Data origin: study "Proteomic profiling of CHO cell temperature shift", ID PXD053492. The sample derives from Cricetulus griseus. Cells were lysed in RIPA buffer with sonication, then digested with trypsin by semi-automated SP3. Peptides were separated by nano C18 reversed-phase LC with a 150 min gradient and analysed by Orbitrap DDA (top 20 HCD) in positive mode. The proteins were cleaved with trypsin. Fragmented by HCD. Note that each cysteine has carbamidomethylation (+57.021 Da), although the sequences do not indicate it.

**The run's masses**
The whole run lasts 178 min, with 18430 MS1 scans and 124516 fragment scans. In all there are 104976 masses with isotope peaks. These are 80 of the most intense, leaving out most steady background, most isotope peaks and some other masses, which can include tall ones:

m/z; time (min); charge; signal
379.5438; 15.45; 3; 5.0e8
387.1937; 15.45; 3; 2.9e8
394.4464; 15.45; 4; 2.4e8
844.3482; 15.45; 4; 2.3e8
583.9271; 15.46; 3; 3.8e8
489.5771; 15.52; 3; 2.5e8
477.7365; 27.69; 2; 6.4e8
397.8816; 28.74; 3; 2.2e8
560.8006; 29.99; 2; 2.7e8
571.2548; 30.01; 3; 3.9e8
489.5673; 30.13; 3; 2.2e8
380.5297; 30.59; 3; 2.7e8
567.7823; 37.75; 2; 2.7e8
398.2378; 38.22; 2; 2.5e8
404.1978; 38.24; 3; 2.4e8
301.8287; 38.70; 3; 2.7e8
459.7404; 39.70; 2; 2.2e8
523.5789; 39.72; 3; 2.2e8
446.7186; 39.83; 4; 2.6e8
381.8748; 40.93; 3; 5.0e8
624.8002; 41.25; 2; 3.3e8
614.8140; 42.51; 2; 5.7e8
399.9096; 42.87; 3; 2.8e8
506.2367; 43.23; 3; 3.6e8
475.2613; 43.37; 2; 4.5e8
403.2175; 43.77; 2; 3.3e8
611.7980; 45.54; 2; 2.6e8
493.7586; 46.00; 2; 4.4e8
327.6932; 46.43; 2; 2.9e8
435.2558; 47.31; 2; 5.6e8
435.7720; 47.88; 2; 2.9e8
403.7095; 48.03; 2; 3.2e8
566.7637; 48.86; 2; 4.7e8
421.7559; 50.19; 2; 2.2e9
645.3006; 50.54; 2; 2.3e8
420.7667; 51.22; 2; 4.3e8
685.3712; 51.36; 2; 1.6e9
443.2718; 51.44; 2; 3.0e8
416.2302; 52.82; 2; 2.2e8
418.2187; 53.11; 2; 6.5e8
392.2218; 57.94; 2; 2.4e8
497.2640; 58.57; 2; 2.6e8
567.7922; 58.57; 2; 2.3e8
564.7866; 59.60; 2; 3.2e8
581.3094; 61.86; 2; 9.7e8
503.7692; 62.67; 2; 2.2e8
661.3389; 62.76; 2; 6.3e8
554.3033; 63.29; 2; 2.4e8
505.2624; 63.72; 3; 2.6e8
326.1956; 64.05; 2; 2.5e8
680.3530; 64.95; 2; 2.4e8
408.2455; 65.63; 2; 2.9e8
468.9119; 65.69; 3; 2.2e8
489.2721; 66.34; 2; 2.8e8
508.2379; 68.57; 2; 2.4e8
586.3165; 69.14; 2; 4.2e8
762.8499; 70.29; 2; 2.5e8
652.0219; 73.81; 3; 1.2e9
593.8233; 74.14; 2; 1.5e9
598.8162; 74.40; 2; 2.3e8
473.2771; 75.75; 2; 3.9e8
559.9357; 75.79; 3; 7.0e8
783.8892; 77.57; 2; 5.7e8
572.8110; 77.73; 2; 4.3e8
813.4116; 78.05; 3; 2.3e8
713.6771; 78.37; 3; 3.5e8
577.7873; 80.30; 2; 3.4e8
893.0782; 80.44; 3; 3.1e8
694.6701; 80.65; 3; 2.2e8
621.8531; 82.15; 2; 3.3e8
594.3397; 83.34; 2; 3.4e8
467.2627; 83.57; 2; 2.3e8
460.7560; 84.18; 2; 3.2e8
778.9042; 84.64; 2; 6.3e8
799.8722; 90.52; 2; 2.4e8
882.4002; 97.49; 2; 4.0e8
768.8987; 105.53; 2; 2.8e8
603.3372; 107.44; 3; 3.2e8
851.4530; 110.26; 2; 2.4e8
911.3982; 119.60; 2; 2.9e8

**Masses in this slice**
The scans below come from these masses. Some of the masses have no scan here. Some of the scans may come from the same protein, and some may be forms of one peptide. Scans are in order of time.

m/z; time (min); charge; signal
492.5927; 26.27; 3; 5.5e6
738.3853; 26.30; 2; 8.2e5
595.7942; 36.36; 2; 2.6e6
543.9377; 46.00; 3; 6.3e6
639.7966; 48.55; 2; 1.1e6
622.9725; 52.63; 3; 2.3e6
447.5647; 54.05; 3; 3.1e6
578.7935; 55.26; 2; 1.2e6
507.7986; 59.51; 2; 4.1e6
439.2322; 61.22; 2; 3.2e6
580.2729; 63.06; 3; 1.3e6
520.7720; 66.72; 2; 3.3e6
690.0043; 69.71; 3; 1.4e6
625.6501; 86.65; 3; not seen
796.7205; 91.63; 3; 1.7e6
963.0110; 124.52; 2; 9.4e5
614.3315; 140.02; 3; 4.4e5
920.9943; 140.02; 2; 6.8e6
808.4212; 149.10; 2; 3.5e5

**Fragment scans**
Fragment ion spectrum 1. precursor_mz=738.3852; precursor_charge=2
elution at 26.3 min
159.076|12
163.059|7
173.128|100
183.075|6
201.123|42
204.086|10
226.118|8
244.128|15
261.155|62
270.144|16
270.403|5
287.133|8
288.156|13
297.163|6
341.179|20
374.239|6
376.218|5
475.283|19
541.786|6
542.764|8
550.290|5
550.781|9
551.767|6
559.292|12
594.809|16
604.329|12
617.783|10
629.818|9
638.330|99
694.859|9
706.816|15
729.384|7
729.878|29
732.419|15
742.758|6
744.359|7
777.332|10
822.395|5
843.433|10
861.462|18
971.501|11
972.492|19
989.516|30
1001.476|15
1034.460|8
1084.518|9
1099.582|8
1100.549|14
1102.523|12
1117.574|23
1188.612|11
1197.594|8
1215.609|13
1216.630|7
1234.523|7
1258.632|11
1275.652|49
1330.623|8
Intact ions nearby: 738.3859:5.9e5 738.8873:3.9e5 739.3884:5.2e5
Assignments: 159.076 (SA internal) | 173.128 (a2) | 201.123 (b2) | 244.128 (y2-NH3) | 261.155 (y2) | 270.144 (b3-H2O) | 287.133 (SAQ internal) | 288.156 (b3) | 341.179 (b4-H2O) | 374.239 (y3) | 475.283 (y4) | 542.764 (b10-H2O²⁺) | 550.290 (y9-H2O²⁺) | 550.781 (y9-NH3²⁺) | 551.767 (b10²⁺) | 559.292 (y9²⁺) | 594.809 (y10²⁺) | 604.329 (y5) | 629.818 (y11-NH3²⁺) | 638.330 (y11²⁺) | 694.859 (y12²⁺) | 729.384 (precursor-H2O²⁺) | 729.878 (precursor-NH3²⁺) | 732.419 (y6) | 744.359 (b7) | 843.433 (y7-H2O) | 861.462 (y7) | 971.501 (y8-H2O) | 972.492 (y8-NH3) | 989.516 (y8) | 1001.476 (b9) | 1084.518 (b10-H2O) | 1099.582 (y9-H2O) | 1100.549 (y9-NH3) | 1102.523 (b10) | 1117.574 (y9) | 1188.612 (y10) | 1197.594 (b11-H2O) | 1215.609 (b11) | 1258.632 (y11-NH3) | 1275.652 (y11)
Best hit: SISAQQEKETINK - very high, 99%
From: ATP synthase subunit b (Atp5pb, A0A8C2M2B3)

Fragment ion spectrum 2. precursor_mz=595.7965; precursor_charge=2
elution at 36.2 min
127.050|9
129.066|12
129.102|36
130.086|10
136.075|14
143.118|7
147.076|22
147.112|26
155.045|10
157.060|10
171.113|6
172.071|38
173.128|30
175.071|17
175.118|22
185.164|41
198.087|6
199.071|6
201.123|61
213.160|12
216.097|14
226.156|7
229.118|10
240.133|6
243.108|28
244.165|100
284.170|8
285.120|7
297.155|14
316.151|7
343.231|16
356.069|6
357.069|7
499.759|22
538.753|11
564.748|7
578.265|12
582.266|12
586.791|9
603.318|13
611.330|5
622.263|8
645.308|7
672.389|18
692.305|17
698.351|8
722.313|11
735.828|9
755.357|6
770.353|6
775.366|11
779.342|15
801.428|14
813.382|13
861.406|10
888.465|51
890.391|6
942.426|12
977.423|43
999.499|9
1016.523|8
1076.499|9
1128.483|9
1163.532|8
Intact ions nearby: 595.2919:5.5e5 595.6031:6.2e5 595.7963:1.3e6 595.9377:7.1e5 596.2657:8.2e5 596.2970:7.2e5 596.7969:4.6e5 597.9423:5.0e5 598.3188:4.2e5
Assignments: 129.102 (y1-H2O) | 130.086 (y1-NH3) | 147.076 (a2) | 147.112 (y1) | 157.060 (b2-H2O) | 175.071 (b2) | 226.156 (y2-H2O) | 244.165 (y2) | 285.120 (b3-H2O) | 343.231 (y3) | 499.759 (y9-H2O²⁺) | 586.791 (precursor-H2O²⁺) | 672.389 (y6) | 801.428 (y7) | 888.465 (y8) | 999.499 (y9-NH3) | 1016.523 (y9)
Best hit: SSQSESEIVPK - very high, 99%
From: HBS1-like protein (Hbs1l, A0A8C2N341)

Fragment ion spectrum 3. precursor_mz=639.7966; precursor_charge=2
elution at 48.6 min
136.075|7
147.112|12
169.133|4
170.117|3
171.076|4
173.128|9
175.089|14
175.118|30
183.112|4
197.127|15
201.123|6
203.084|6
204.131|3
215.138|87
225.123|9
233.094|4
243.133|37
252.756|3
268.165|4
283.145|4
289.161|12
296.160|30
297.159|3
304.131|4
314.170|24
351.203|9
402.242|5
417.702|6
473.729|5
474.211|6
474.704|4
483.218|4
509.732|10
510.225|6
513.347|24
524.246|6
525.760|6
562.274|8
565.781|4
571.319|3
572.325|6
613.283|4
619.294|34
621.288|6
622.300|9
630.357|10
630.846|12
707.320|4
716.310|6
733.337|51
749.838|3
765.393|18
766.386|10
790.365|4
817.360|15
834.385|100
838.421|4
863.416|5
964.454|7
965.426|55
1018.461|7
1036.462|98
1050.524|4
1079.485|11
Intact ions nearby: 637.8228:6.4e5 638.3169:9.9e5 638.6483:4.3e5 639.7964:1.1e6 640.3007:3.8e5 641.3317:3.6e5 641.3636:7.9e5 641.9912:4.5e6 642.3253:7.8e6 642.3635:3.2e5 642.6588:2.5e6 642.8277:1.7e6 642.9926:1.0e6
Assignments: 175.089 (AM-CO internal) | 175.118 (y1) | 203.084 (AM internal) | 215.138 (a2) | 225.123 (b2-H2O) | 233.094 (MT internal) | 243.133 (b2) | 289.161 (y2) | 296.160 (b3-H2O) | 304.131 (AMT internal) | 314.170 (b3) | 402.242 (y3) | 474.211 (y8-H2O²⁺) | 474.704 (y8-NH3²⁺) | 483.218 (y8²⁺) | 509.732 (y9-H2O²⁺) | 510.225 (y9-NH3²⁺) | 562.274 (y4) | 619.294 (y5) | 716.310 (y6-NH3) | 733.337 (y6) | 817.360 (y7-NH3) | 834.385 (y7) | 965.426 (y8) | 1018.461 (y9-H2O) | 1036.462 (y9)
Best hit: EIAMTNGCINR - very high, 99%
From: 3'-5' exoribonuclease 1 (Eri1, A0A3L7IIX3)

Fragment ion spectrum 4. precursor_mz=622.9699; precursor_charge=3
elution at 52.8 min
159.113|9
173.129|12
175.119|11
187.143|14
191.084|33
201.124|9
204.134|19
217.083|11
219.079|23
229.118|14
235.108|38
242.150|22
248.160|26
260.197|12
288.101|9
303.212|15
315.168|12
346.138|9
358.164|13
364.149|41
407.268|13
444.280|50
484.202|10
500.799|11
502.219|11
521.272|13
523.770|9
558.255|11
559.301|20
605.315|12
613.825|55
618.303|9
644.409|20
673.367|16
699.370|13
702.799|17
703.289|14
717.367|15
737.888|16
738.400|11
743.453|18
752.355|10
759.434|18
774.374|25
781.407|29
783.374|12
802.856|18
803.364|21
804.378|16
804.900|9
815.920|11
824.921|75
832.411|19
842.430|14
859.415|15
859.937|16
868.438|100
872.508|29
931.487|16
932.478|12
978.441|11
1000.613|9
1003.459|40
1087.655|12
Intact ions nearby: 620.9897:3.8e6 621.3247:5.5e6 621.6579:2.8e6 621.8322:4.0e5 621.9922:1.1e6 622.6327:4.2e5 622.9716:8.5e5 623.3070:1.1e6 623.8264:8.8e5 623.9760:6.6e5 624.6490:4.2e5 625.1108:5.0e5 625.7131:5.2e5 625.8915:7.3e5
Assignments: 191.084 (a2) | 219.079 (b2) | 288.101 (b3-H2O) | 303.212 (y2) | 521.272 (y13³⁺) | 644.409 (y5) | 673.367 (y11²⁺) | 737.888 (y12²⁺) | 759.434 (y6) | 781.407 (y13²⁺) | 815.920 (y14-H2O²⁺) | 824.921 (y14²⁺) | 868.438 (y15²⁺) | 1000.613 (y8)
Best hit: MSSSEEESKIDLLDRK - very high, 99%
From: Tyrosine--tRNA ligase (Yars1, A0A8C2LU27)

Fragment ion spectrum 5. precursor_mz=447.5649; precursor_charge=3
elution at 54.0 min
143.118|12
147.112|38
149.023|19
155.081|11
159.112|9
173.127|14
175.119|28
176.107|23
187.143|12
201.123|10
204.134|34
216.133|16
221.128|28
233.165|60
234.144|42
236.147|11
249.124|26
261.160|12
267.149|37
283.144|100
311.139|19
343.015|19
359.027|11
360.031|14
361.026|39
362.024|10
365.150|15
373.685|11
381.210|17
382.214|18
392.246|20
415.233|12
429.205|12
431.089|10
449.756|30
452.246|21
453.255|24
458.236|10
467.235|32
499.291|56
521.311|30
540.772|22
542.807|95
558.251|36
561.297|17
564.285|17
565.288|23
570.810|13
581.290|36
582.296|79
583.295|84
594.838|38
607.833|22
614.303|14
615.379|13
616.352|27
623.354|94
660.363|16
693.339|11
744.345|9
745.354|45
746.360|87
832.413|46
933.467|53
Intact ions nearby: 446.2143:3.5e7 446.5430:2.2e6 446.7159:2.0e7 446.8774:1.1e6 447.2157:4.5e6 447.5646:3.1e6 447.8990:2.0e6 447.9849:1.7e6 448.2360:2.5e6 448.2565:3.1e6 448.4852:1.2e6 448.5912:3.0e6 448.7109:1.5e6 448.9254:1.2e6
Assignments: 147.112 (y1) | 204.134 (y2) | 233.165 (a2) | 261.160 (b2) | 458.236 (y9-H2O²⁺) | 467.235 (y9²⁺) | 540.772 (y10²⁺) | 561.297 (y5) | 614.303 (y11²⁺) | 660.363 (y6) | 832.413 (y8) | 933.467 (y9)
Best hit: IFFTGDVNKDGK - very high, 99%
From: Mitochondrial adenyl nucleotide antiporter SLC25A24 (Slc25a24, A0A8C2MCZ0)

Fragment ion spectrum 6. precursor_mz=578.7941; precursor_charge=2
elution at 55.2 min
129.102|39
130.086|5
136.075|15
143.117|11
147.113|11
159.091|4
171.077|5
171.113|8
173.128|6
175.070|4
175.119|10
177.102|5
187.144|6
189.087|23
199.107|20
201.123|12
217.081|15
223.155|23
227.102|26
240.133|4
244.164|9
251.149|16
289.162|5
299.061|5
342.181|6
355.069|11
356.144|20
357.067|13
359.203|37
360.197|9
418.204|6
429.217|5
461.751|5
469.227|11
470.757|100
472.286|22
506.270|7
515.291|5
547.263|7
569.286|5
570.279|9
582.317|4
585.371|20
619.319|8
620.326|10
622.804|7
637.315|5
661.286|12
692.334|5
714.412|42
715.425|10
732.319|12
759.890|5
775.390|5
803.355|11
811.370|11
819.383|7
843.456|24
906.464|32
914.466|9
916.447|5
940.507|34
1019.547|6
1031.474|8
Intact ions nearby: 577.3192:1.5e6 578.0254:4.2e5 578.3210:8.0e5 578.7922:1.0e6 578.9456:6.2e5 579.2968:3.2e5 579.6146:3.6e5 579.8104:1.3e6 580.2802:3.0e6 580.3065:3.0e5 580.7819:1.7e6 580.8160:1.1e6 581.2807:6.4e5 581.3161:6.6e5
Assignments: 175.119 (y1) | 189.087 (a2) | 199.107 (EP-CO internal) | 217.081 (b2) | 227.102 (EP internal) | 356.144 (EPE internal) | 359.203 (y3) | 461.751 (y8-H2O²⁺) | 469.227 (PEEI internal) | 470.757 (y8²⁺) | 472.286 (y4) | 570.279 (precursor-NH3²⁺) | 585.371 (y5) | 714.412 (y6) | 843.456 (y7) | 940.507 (y8)
Best hit: SEPEEIIPSR - very high, 99%
From: Tyrosine--tRNA ligase (Yars1, A0A8C2LU27)

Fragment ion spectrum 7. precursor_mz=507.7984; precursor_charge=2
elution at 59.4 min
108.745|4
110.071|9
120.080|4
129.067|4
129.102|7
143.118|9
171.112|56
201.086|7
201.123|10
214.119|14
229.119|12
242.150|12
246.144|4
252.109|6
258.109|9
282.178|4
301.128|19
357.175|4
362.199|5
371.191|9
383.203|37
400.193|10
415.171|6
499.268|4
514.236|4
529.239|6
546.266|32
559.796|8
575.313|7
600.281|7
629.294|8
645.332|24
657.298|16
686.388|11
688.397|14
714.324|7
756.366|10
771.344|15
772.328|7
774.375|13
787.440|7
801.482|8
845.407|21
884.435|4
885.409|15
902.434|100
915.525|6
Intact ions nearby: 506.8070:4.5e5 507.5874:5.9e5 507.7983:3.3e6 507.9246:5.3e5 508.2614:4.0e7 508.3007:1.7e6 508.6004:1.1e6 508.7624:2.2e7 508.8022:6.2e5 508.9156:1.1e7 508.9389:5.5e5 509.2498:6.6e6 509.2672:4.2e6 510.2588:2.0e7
Assignments: 129.102 (y1-H2O) | 214.119 (b2) | 362.199 (y3) | 575.313 (y5) | 688.397 (y6) | 801.482 (y7) | 915.525 (y8)
Best hit: VNILNVTNK - high, 90%
From: Eukaryotic translation initiation factor 2A (Eif2a, A0A8C2MH21)

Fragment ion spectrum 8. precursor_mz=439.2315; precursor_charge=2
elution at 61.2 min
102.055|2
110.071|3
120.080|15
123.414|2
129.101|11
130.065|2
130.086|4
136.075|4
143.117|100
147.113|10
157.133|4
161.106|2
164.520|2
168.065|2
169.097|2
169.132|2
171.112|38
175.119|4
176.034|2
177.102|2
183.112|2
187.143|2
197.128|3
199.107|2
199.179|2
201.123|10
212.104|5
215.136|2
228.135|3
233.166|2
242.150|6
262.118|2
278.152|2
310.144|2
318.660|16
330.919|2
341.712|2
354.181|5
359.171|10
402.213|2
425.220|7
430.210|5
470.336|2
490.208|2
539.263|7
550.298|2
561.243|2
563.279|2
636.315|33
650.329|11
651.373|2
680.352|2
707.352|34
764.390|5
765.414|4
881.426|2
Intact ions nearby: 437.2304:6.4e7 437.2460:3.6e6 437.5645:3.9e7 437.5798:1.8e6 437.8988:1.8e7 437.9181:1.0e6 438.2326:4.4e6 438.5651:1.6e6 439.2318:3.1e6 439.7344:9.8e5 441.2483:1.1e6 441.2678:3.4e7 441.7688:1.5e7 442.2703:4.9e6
Assignments: 120.080 (immonium F) | 129.101 (y1-H2O) | 130.086 (y1-NH3) | 143.117 (a2) | 147.113 (y1) | 169.097 (AP internal) | 171.112 (b2) | 212.104 (PN internal) | 242.150 (b3) | 262.118 (NF internal) | 278.152 (y2) | 310.144 (y5-NH3²⁺) | 318.660 (y5²⁺) | 354.181 (y6²⁺) | 359.171 (PNF internal) | 425.220 (y3) | 430.210 (APNF internal) | 490.208 (PNFM internal) | 539.263 (y4) | 636.315 (y5) | 707.352 (y6)
Best hit: GIAPNFMK - very high, 98%
From: Mitochondrial adenyl nucleotide antiporter SLC25A24 (Slc25a24, A0A8C2MCZ0)

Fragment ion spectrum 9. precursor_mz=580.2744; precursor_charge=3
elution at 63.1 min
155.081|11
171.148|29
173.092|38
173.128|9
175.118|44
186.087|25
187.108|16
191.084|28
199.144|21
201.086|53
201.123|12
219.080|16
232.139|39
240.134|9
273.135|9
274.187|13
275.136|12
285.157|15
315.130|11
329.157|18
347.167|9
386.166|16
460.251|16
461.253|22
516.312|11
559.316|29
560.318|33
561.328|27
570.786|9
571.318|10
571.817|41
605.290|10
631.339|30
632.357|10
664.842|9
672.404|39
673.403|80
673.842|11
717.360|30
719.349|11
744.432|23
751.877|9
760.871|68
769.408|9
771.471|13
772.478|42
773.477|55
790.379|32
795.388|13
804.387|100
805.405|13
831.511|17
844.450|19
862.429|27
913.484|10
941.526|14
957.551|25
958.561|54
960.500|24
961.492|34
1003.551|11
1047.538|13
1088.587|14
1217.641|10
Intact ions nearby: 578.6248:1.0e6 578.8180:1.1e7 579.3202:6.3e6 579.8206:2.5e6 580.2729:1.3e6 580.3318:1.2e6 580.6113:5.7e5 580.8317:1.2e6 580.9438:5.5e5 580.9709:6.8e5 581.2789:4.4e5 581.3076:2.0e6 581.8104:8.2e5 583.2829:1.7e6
Compared with scan 4, this peptide measures about 128.09 Da lighter. The peaks in common include that scan's b2. Moved by the same mass, divided by the ion's charge: scan 4's y5 to 516.312 (y4 here), y6 to 631.339 (y5 here), y12²⁺ to 673.842 (y11²⁺ here), y13²⁺ to 717.360 (y12²⁺ here), y14²⁺ to 760.871 (y13²⁺ here).
Assignments: 175.118 (y1) | 191.084 (a2) | 219.080 (b2) | 516.312 (y4) | 631.339 (y5) | 664.842 (y11-H2O²⁺) | 673.842 (y11²⁺) | 717.360 (y12²⁺) | 744.432 (y6) | 751.877 (y13-H2O²⁺) | 760.871 (y13²⁺) | 795.388 (y14-H2O²⁺) | 804.387 (y14²⁺) | 941.526 (y8-H2O) | 1088.587 (y9) | 1217.641 (y10)
Best hit: MSSSEEESKIDLLDR - very high, 99%
From: Tyrosine--tRNA ligase (Yars1, A0A8C2LU27)
Further peaks fit a co-eluting peptide: AEGQVLVLDGR, 2+, precursor 578.82. Ions: 201.086 (b2) | 232.139 (y2) | 347.167 (y3) | 386.166 (b4) | 460.251 (y4) | 559.316 (y5) | 672.404 (y6) | 771.471 (y7)

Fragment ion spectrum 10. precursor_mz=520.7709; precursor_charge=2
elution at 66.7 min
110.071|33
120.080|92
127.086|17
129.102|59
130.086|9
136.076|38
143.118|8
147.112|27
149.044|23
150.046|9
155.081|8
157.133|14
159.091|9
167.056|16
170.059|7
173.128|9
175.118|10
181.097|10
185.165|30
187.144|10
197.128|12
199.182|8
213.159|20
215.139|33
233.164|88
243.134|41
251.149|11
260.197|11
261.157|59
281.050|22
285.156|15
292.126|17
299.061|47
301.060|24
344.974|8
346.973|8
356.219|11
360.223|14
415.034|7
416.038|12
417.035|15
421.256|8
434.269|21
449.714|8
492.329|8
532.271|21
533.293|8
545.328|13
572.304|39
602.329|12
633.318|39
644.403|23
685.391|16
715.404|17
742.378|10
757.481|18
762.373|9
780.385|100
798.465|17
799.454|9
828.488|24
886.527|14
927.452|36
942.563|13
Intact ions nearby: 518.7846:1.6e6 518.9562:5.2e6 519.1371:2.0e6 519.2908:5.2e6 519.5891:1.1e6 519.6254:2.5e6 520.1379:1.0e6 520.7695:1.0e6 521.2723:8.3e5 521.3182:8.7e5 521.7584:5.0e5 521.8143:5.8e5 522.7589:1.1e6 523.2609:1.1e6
Relative to scan 5, the neutral mass is about 300.15 Da lighter. Shared peaks include scan 5's b2 and y1. Moved by the same mass: that scan's y6 to 360.223 (y3 here), y8 to 532.271 (y5 here), y9 to 633.318 (y6 here).
Assignments: 120.080 (immonium F) | 129.102 (y1-H2O) | 130.086 (y1-NH3) | 147.112 (y1) | 233.164 (a2) | 261.157 (b2) | 360.223 (y3) | 532.271 (y5) | 633.318 (y6) | 762.373 (b7-H2O) | 780.385 (b7) | 927.452 (y8)
Best hit: IFFTGDVNK - very high, 99%
From: Mitochondrial adenyl nucleotide antiporter SLC25A24 (Slc25a24, A0A8C2MCZ0)

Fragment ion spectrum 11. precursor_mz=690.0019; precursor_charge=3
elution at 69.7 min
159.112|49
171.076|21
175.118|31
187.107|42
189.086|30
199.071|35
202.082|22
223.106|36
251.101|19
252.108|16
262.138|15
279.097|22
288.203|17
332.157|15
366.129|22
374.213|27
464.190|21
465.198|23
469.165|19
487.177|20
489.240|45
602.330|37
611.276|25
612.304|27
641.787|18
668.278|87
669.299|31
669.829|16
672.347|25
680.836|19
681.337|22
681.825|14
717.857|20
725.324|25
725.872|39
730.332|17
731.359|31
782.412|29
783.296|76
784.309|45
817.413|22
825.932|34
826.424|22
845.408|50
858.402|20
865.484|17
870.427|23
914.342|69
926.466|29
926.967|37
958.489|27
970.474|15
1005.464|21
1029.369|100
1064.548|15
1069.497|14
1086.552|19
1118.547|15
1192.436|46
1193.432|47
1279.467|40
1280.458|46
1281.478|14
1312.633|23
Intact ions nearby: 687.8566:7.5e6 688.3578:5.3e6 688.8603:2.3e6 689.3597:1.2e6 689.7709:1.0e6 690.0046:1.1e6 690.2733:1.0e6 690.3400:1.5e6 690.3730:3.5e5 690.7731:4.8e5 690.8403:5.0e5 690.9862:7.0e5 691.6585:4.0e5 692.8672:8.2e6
Assignments: 175.118 (y1) | 189.086 (a2) | 199.071 (b2-H2O) | 374.213 (y3) | 487.177 (b5-H2O) | 489.240 (y4) | 602.330 (y5) | 612.304 (b11²⁺) | 725.324 (b13-NH3²⁺) | 725.872 (y12²⁺) | 731.359 (b7) | 782.412 (y13²⁺) | 817.413 (y14-NH3²⁺) | 825.932 (y14²⁺) | 845.408 (b8) | 926.466 (y16²⁺) | 926.967 (y16²⁺ 13C) | 958.489 (y8) | 1086.552 (y9)
Best hit: ESSNSLLNHQLNEIDQAR - very high, 99%
From: HBS1-like protein (Hbs1l, A0A8C2N341)
Further peaks fit a co-eluting peptide: VSYDMDGFCER, 2+, precursor 689.77. Ions: 187.107 (b2) | 464.190 (y3) | 465.198 (b4) | 668.278 (y5) | 914.342 (y7) | 1029.369 (y8) | 1192.436 (y9) | 1279.467 (y10)

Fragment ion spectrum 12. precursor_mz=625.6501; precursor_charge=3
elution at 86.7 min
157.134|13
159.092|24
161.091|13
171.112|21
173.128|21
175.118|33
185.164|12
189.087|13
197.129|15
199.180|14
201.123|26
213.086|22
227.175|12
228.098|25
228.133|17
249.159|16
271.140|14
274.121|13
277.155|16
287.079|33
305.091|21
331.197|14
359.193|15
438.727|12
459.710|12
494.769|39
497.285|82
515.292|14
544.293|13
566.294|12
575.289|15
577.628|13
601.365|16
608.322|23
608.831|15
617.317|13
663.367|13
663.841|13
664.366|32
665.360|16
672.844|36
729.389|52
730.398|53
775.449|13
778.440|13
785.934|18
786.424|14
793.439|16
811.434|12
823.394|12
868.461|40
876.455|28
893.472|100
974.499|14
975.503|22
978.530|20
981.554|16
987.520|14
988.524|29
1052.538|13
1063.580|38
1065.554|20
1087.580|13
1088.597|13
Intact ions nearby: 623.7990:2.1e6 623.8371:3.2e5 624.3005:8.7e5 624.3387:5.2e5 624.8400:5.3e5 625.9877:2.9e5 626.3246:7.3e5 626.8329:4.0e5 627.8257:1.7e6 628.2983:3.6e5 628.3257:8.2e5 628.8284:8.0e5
Assignments: 175.118 (y1) | 287.079 (b3-H2O) | 305.091 (b3) | 497.285 (y4) | 544.293 (y9²⁺) | 577.628 (y14³⁺) | 608.322 (y10²⁺) | 663.841 (y11-H2O²⁺) | 672.844 (y11²⁺) | 729.389 (y12²⁺) | 785.934 (y13²⁺) | 974.499 (y8) | 1087.580 (y9)
Best hit: GSCLLEQIDSFKPPQR - very high, 99%
From: HBS1-like protein (Hbs1l, A0A8C2N341)

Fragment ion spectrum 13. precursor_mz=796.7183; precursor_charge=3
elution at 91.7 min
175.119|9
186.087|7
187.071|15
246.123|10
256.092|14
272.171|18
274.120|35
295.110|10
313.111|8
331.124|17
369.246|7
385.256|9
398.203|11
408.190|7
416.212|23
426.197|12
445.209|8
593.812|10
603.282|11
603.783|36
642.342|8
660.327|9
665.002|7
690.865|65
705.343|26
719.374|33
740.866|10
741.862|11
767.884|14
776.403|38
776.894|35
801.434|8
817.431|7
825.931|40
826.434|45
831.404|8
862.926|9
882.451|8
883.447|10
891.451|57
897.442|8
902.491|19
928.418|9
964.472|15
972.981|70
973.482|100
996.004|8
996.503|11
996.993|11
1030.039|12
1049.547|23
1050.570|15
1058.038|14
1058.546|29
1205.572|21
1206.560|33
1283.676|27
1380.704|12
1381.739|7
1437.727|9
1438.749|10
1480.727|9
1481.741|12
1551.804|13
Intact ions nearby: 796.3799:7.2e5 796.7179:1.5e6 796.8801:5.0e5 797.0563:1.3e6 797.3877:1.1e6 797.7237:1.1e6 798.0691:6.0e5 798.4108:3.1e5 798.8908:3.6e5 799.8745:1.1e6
Assignments: 175.119 (y1) | 187.071 (EG internal) | 256.092 (b3-H2O) | 272.171 (y2) | 295.110 (YM internal) | 313.111 (b4-H2O) | 331.124 (b4) | 385.256 (y3) | 426.197 (b5-H2O) | 593.812 (y10²⁺) | 642.342 (y11²⁺) | 690.865 (y12²⁺) | 719.374 (y13²⁺) | 767.884 (y14-NH3²⁺) | 776.403 (y14²⁺) | 801.434 (y7) | 817.431 (y15-NH3²⁺) | 825.931 (y15²⁺) | 826.434 (y15²⁺ 13C) | 882.451 (y16-H2O²⁺) | 891.451 (y16²⁺) | 902.491 (y8) | 964.472 (y17-NH3²⁺) | 972.981 (y17²⁺) | 973.482 (y17²⁺ 13C) | 1049.547 (y9) | 1058.038 (y19²⁺) | 1058.546 (y19²⁺ 13C) | 1283.676 (y11) | 1380.704 (y12) | 1437.727 (y13) | 1551.804 (y14)
Best hit: GSEGLYMVNGPPHFTESTVLPR - high, 90%
From: Eukaryotic translation initiation factor 2A (Eif2a, A0A8C2MH21)

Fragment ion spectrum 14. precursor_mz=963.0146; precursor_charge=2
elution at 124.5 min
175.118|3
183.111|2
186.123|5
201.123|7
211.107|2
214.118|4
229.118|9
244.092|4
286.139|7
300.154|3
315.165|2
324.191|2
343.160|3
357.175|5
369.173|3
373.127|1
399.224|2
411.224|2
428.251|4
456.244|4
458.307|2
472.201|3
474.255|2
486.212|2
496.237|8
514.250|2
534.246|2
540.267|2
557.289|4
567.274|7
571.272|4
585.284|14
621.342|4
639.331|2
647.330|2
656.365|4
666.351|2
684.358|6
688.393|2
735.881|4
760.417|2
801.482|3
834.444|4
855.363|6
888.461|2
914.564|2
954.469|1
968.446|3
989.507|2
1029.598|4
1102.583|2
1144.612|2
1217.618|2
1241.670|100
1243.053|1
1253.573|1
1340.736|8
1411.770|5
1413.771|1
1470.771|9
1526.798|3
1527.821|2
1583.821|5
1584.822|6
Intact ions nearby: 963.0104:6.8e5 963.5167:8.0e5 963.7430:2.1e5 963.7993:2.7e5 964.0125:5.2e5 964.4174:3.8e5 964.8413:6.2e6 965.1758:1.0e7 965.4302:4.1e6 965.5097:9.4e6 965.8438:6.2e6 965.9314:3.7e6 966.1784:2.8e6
Assignments: 175.118 (y1) | 201.123 (a2) | 211.107 (b2-H2O) | 229.118 (b2) | 244.092 (GDA internal) | 286.139 (LGD internal) | 300.154 (EAV internal) | 324.191 (b3-H2O) | 343.160 (GDAV internal) | 357.175 (LGDA internal) | 399.224 (b4) | 458.307 (y4) | 496.237 (b5-H2O) | 514.250 (b5) | 557.289 (a6) | 567.274 (b6-H2O) | 585.284 (b6) | 621.342 (y11²⁺) | 666.351 (b7-H2O) | 684.358 (b7) | 688.393 (y6) | 801.482 (y7) | 914.564 (y8) | 1029.598 (y9) | 1144.612 (y10) | 1241.670 (y11) | 1340.736 (y12) | 1411.770 (y13) | 1526.798 (y14) | 1583.821 (y15) | 1584.822 (y15 13C)
Best hit: EVLGDAVPDDILTEAVLR - very high, 99%
From: HBS1-like protein (Hbs1l, A0A8C2N341)

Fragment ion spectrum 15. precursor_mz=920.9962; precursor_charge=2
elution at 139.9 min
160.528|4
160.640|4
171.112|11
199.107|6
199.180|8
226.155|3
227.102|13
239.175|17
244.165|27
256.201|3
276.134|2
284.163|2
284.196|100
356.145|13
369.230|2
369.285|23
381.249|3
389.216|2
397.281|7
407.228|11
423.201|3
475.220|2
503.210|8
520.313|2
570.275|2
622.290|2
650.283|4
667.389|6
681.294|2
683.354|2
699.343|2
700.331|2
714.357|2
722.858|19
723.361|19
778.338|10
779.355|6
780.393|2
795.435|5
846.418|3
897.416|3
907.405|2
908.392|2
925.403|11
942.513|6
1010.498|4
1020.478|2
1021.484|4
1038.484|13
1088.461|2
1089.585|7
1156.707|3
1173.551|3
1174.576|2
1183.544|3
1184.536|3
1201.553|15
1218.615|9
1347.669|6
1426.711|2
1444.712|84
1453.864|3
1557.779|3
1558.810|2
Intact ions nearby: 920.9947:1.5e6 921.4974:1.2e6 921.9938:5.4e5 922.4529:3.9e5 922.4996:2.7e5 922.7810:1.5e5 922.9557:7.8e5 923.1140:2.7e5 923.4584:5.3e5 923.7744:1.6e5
Assignments: 171.112 (b2) | 199.107 (PE-CO internal) | 226.155 (y2-H2O) | 227.102 (PE internal) | 244.165 (y2) | 256.201 (a3) | 276.134 (FQ internal) | 284.196 (b3) | 356.145 (PEE internal) | 369.285 (a4) | 381.249 (GLIP internal) | 389.216 (y3-H2O) | 397.281 (b4) | 407.228 (y3) | 423.201 (FFQ internal) | 503.210 (PEEF internal) | 520.313 (y4) | 650.283 (PEEFF internal) | 667.389 (y5) | 722.858 (y11²⁺) | 723.361 (y11²⁺ 13C) | 778.338 (PEEFFQ internal) | 795.435 (y6) | 942.513 (y7) | 1089.585 (y8) | 1218.615 (y9) | 1347.669 (y10) | 1426.711 (y11-H2O) | 1444.712 (y11) | 1557.779 (y12)
Best hit: LGLIPEEFFQFLYPK - very high, 99%
From: ATP synthase subunit b (Atp5pb, A0A8C2M2B3)

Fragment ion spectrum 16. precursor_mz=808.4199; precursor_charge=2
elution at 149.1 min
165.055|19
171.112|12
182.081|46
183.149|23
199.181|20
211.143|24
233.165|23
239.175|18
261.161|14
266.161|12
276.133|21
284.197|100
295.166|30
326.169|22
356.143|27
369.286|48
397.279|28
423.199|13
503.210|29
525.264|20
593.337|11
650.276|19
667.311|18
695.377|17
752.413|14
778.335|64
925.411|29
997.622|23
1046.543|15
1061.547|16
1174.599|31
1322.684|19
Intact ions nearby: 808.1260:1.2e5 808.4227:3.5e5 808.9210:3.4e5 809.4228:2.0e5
Against scan 15, this peptide measures about 225.15 Da lighter. Recurring here: scan 15's b2, b3 and b4. Moved by the same mass: scan 15's y3 to 182.081 (y1 here), y4 to 295.166 (y2 here).
Assignments: 171.112 (b2) | 182.081 (y1) | 284.197 (b3) | 295.166 (y2) | 356.143 (PEE internal) | 369.286 (a4) | 397.279 (b4) | 423.199 (FFQ internal) | 503.210 (PEEF internal) | 650.276 (PEEFF internal) | 752.413 (b7) | 778.335 (PEEFFQ internal) | 1046.543 (b9) | 1174.599 (b10)
Best hit: LGLIPEEFFQFLY - very high, 99%
From: ATP synthase subunit b (Atp5pb, A0A8C2M2B3)

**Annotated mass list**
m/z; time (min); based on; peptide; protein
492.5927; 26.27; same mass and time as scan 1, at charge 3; SISAQQEKETINK; Atp5pb
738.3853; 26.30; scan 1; SISAQQEKETINK; Atp5pb
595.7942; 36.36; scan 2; SSQSESEIVPK; Hbs1l
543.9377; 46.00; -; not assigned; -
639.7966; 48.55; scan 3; EIAMTNGCINR; Eri1
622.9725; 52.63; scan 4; MSSSEEESKIDLLDRK; Yars1
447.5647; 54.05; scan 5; IFFTGDVNKDGK; Slc25a24
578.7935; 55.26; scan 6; SEPEEIIPSR; Yars1
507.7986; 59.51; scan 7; VNILNVTNK; Eif2a
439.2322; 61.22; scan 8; GIAPNFMK; Slc25a24
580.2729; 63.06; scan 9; MSSSEEESKIDLLDR; Yars1
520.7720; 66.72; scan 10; IFFTGDVNK; Slc25a24
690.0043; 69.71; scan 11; ESSNSLLNHQLNEIDQAR; Hbs1l
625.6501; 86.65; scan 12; GSCLLEQIDSFKPPQR; Hbs1l
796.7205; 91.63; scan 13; GSEGLYMVNGPPHFTESTVLPR; Eif2a
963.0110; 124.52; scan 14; EVLGDAVPDDILTEAVLR; Hbs1l
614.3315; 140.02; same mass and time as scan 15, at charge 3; LGLIPEEFFQFLYPK; Atp5pb
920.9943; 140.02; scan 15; LGLIPEEFFQFLYPK; Atp5pb
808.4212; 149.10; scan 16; LGLIPEEFFQFLY; Atp5pb

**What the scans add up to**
- Scans 1, 15 and 16: 3 peptides of ATP synthase subunit b (Atp5pb, A0A8C2M2B3). These scans cover residues 57-71 and 227-239 of its 257 residues.
- Scans 2, 11, 12 and 14: 4 peptides of HBS1-like protein (Hbs1l, A0A8C2N341). These scans cover residues 59-76, 86-103, 147-157 and 465-480 of its 682 residues.
- Scans 4, 6 and 9: 3 peptides of Tyrosine--tRNA ligase (Yars1, A0A8C2LU27). These scans cover residues 259-274 and 394-403 of its 564 residues.
- Scans 5, 8 and 10: 3 peptides of Mitochondrial adenyl nucleotide antiporter SLC25A24 (Slc25a24, A0A8C2MCZ0). These scans cover residues 63-74 and 444-451 of its 475 residues.
- Scans 7 and 13: 2 peptides of Eukaryotic translation initiation factor 2A (Eif2a, A0A8C2MH21). These scans cover residues 22-43 and 69-77 of its 592 residues.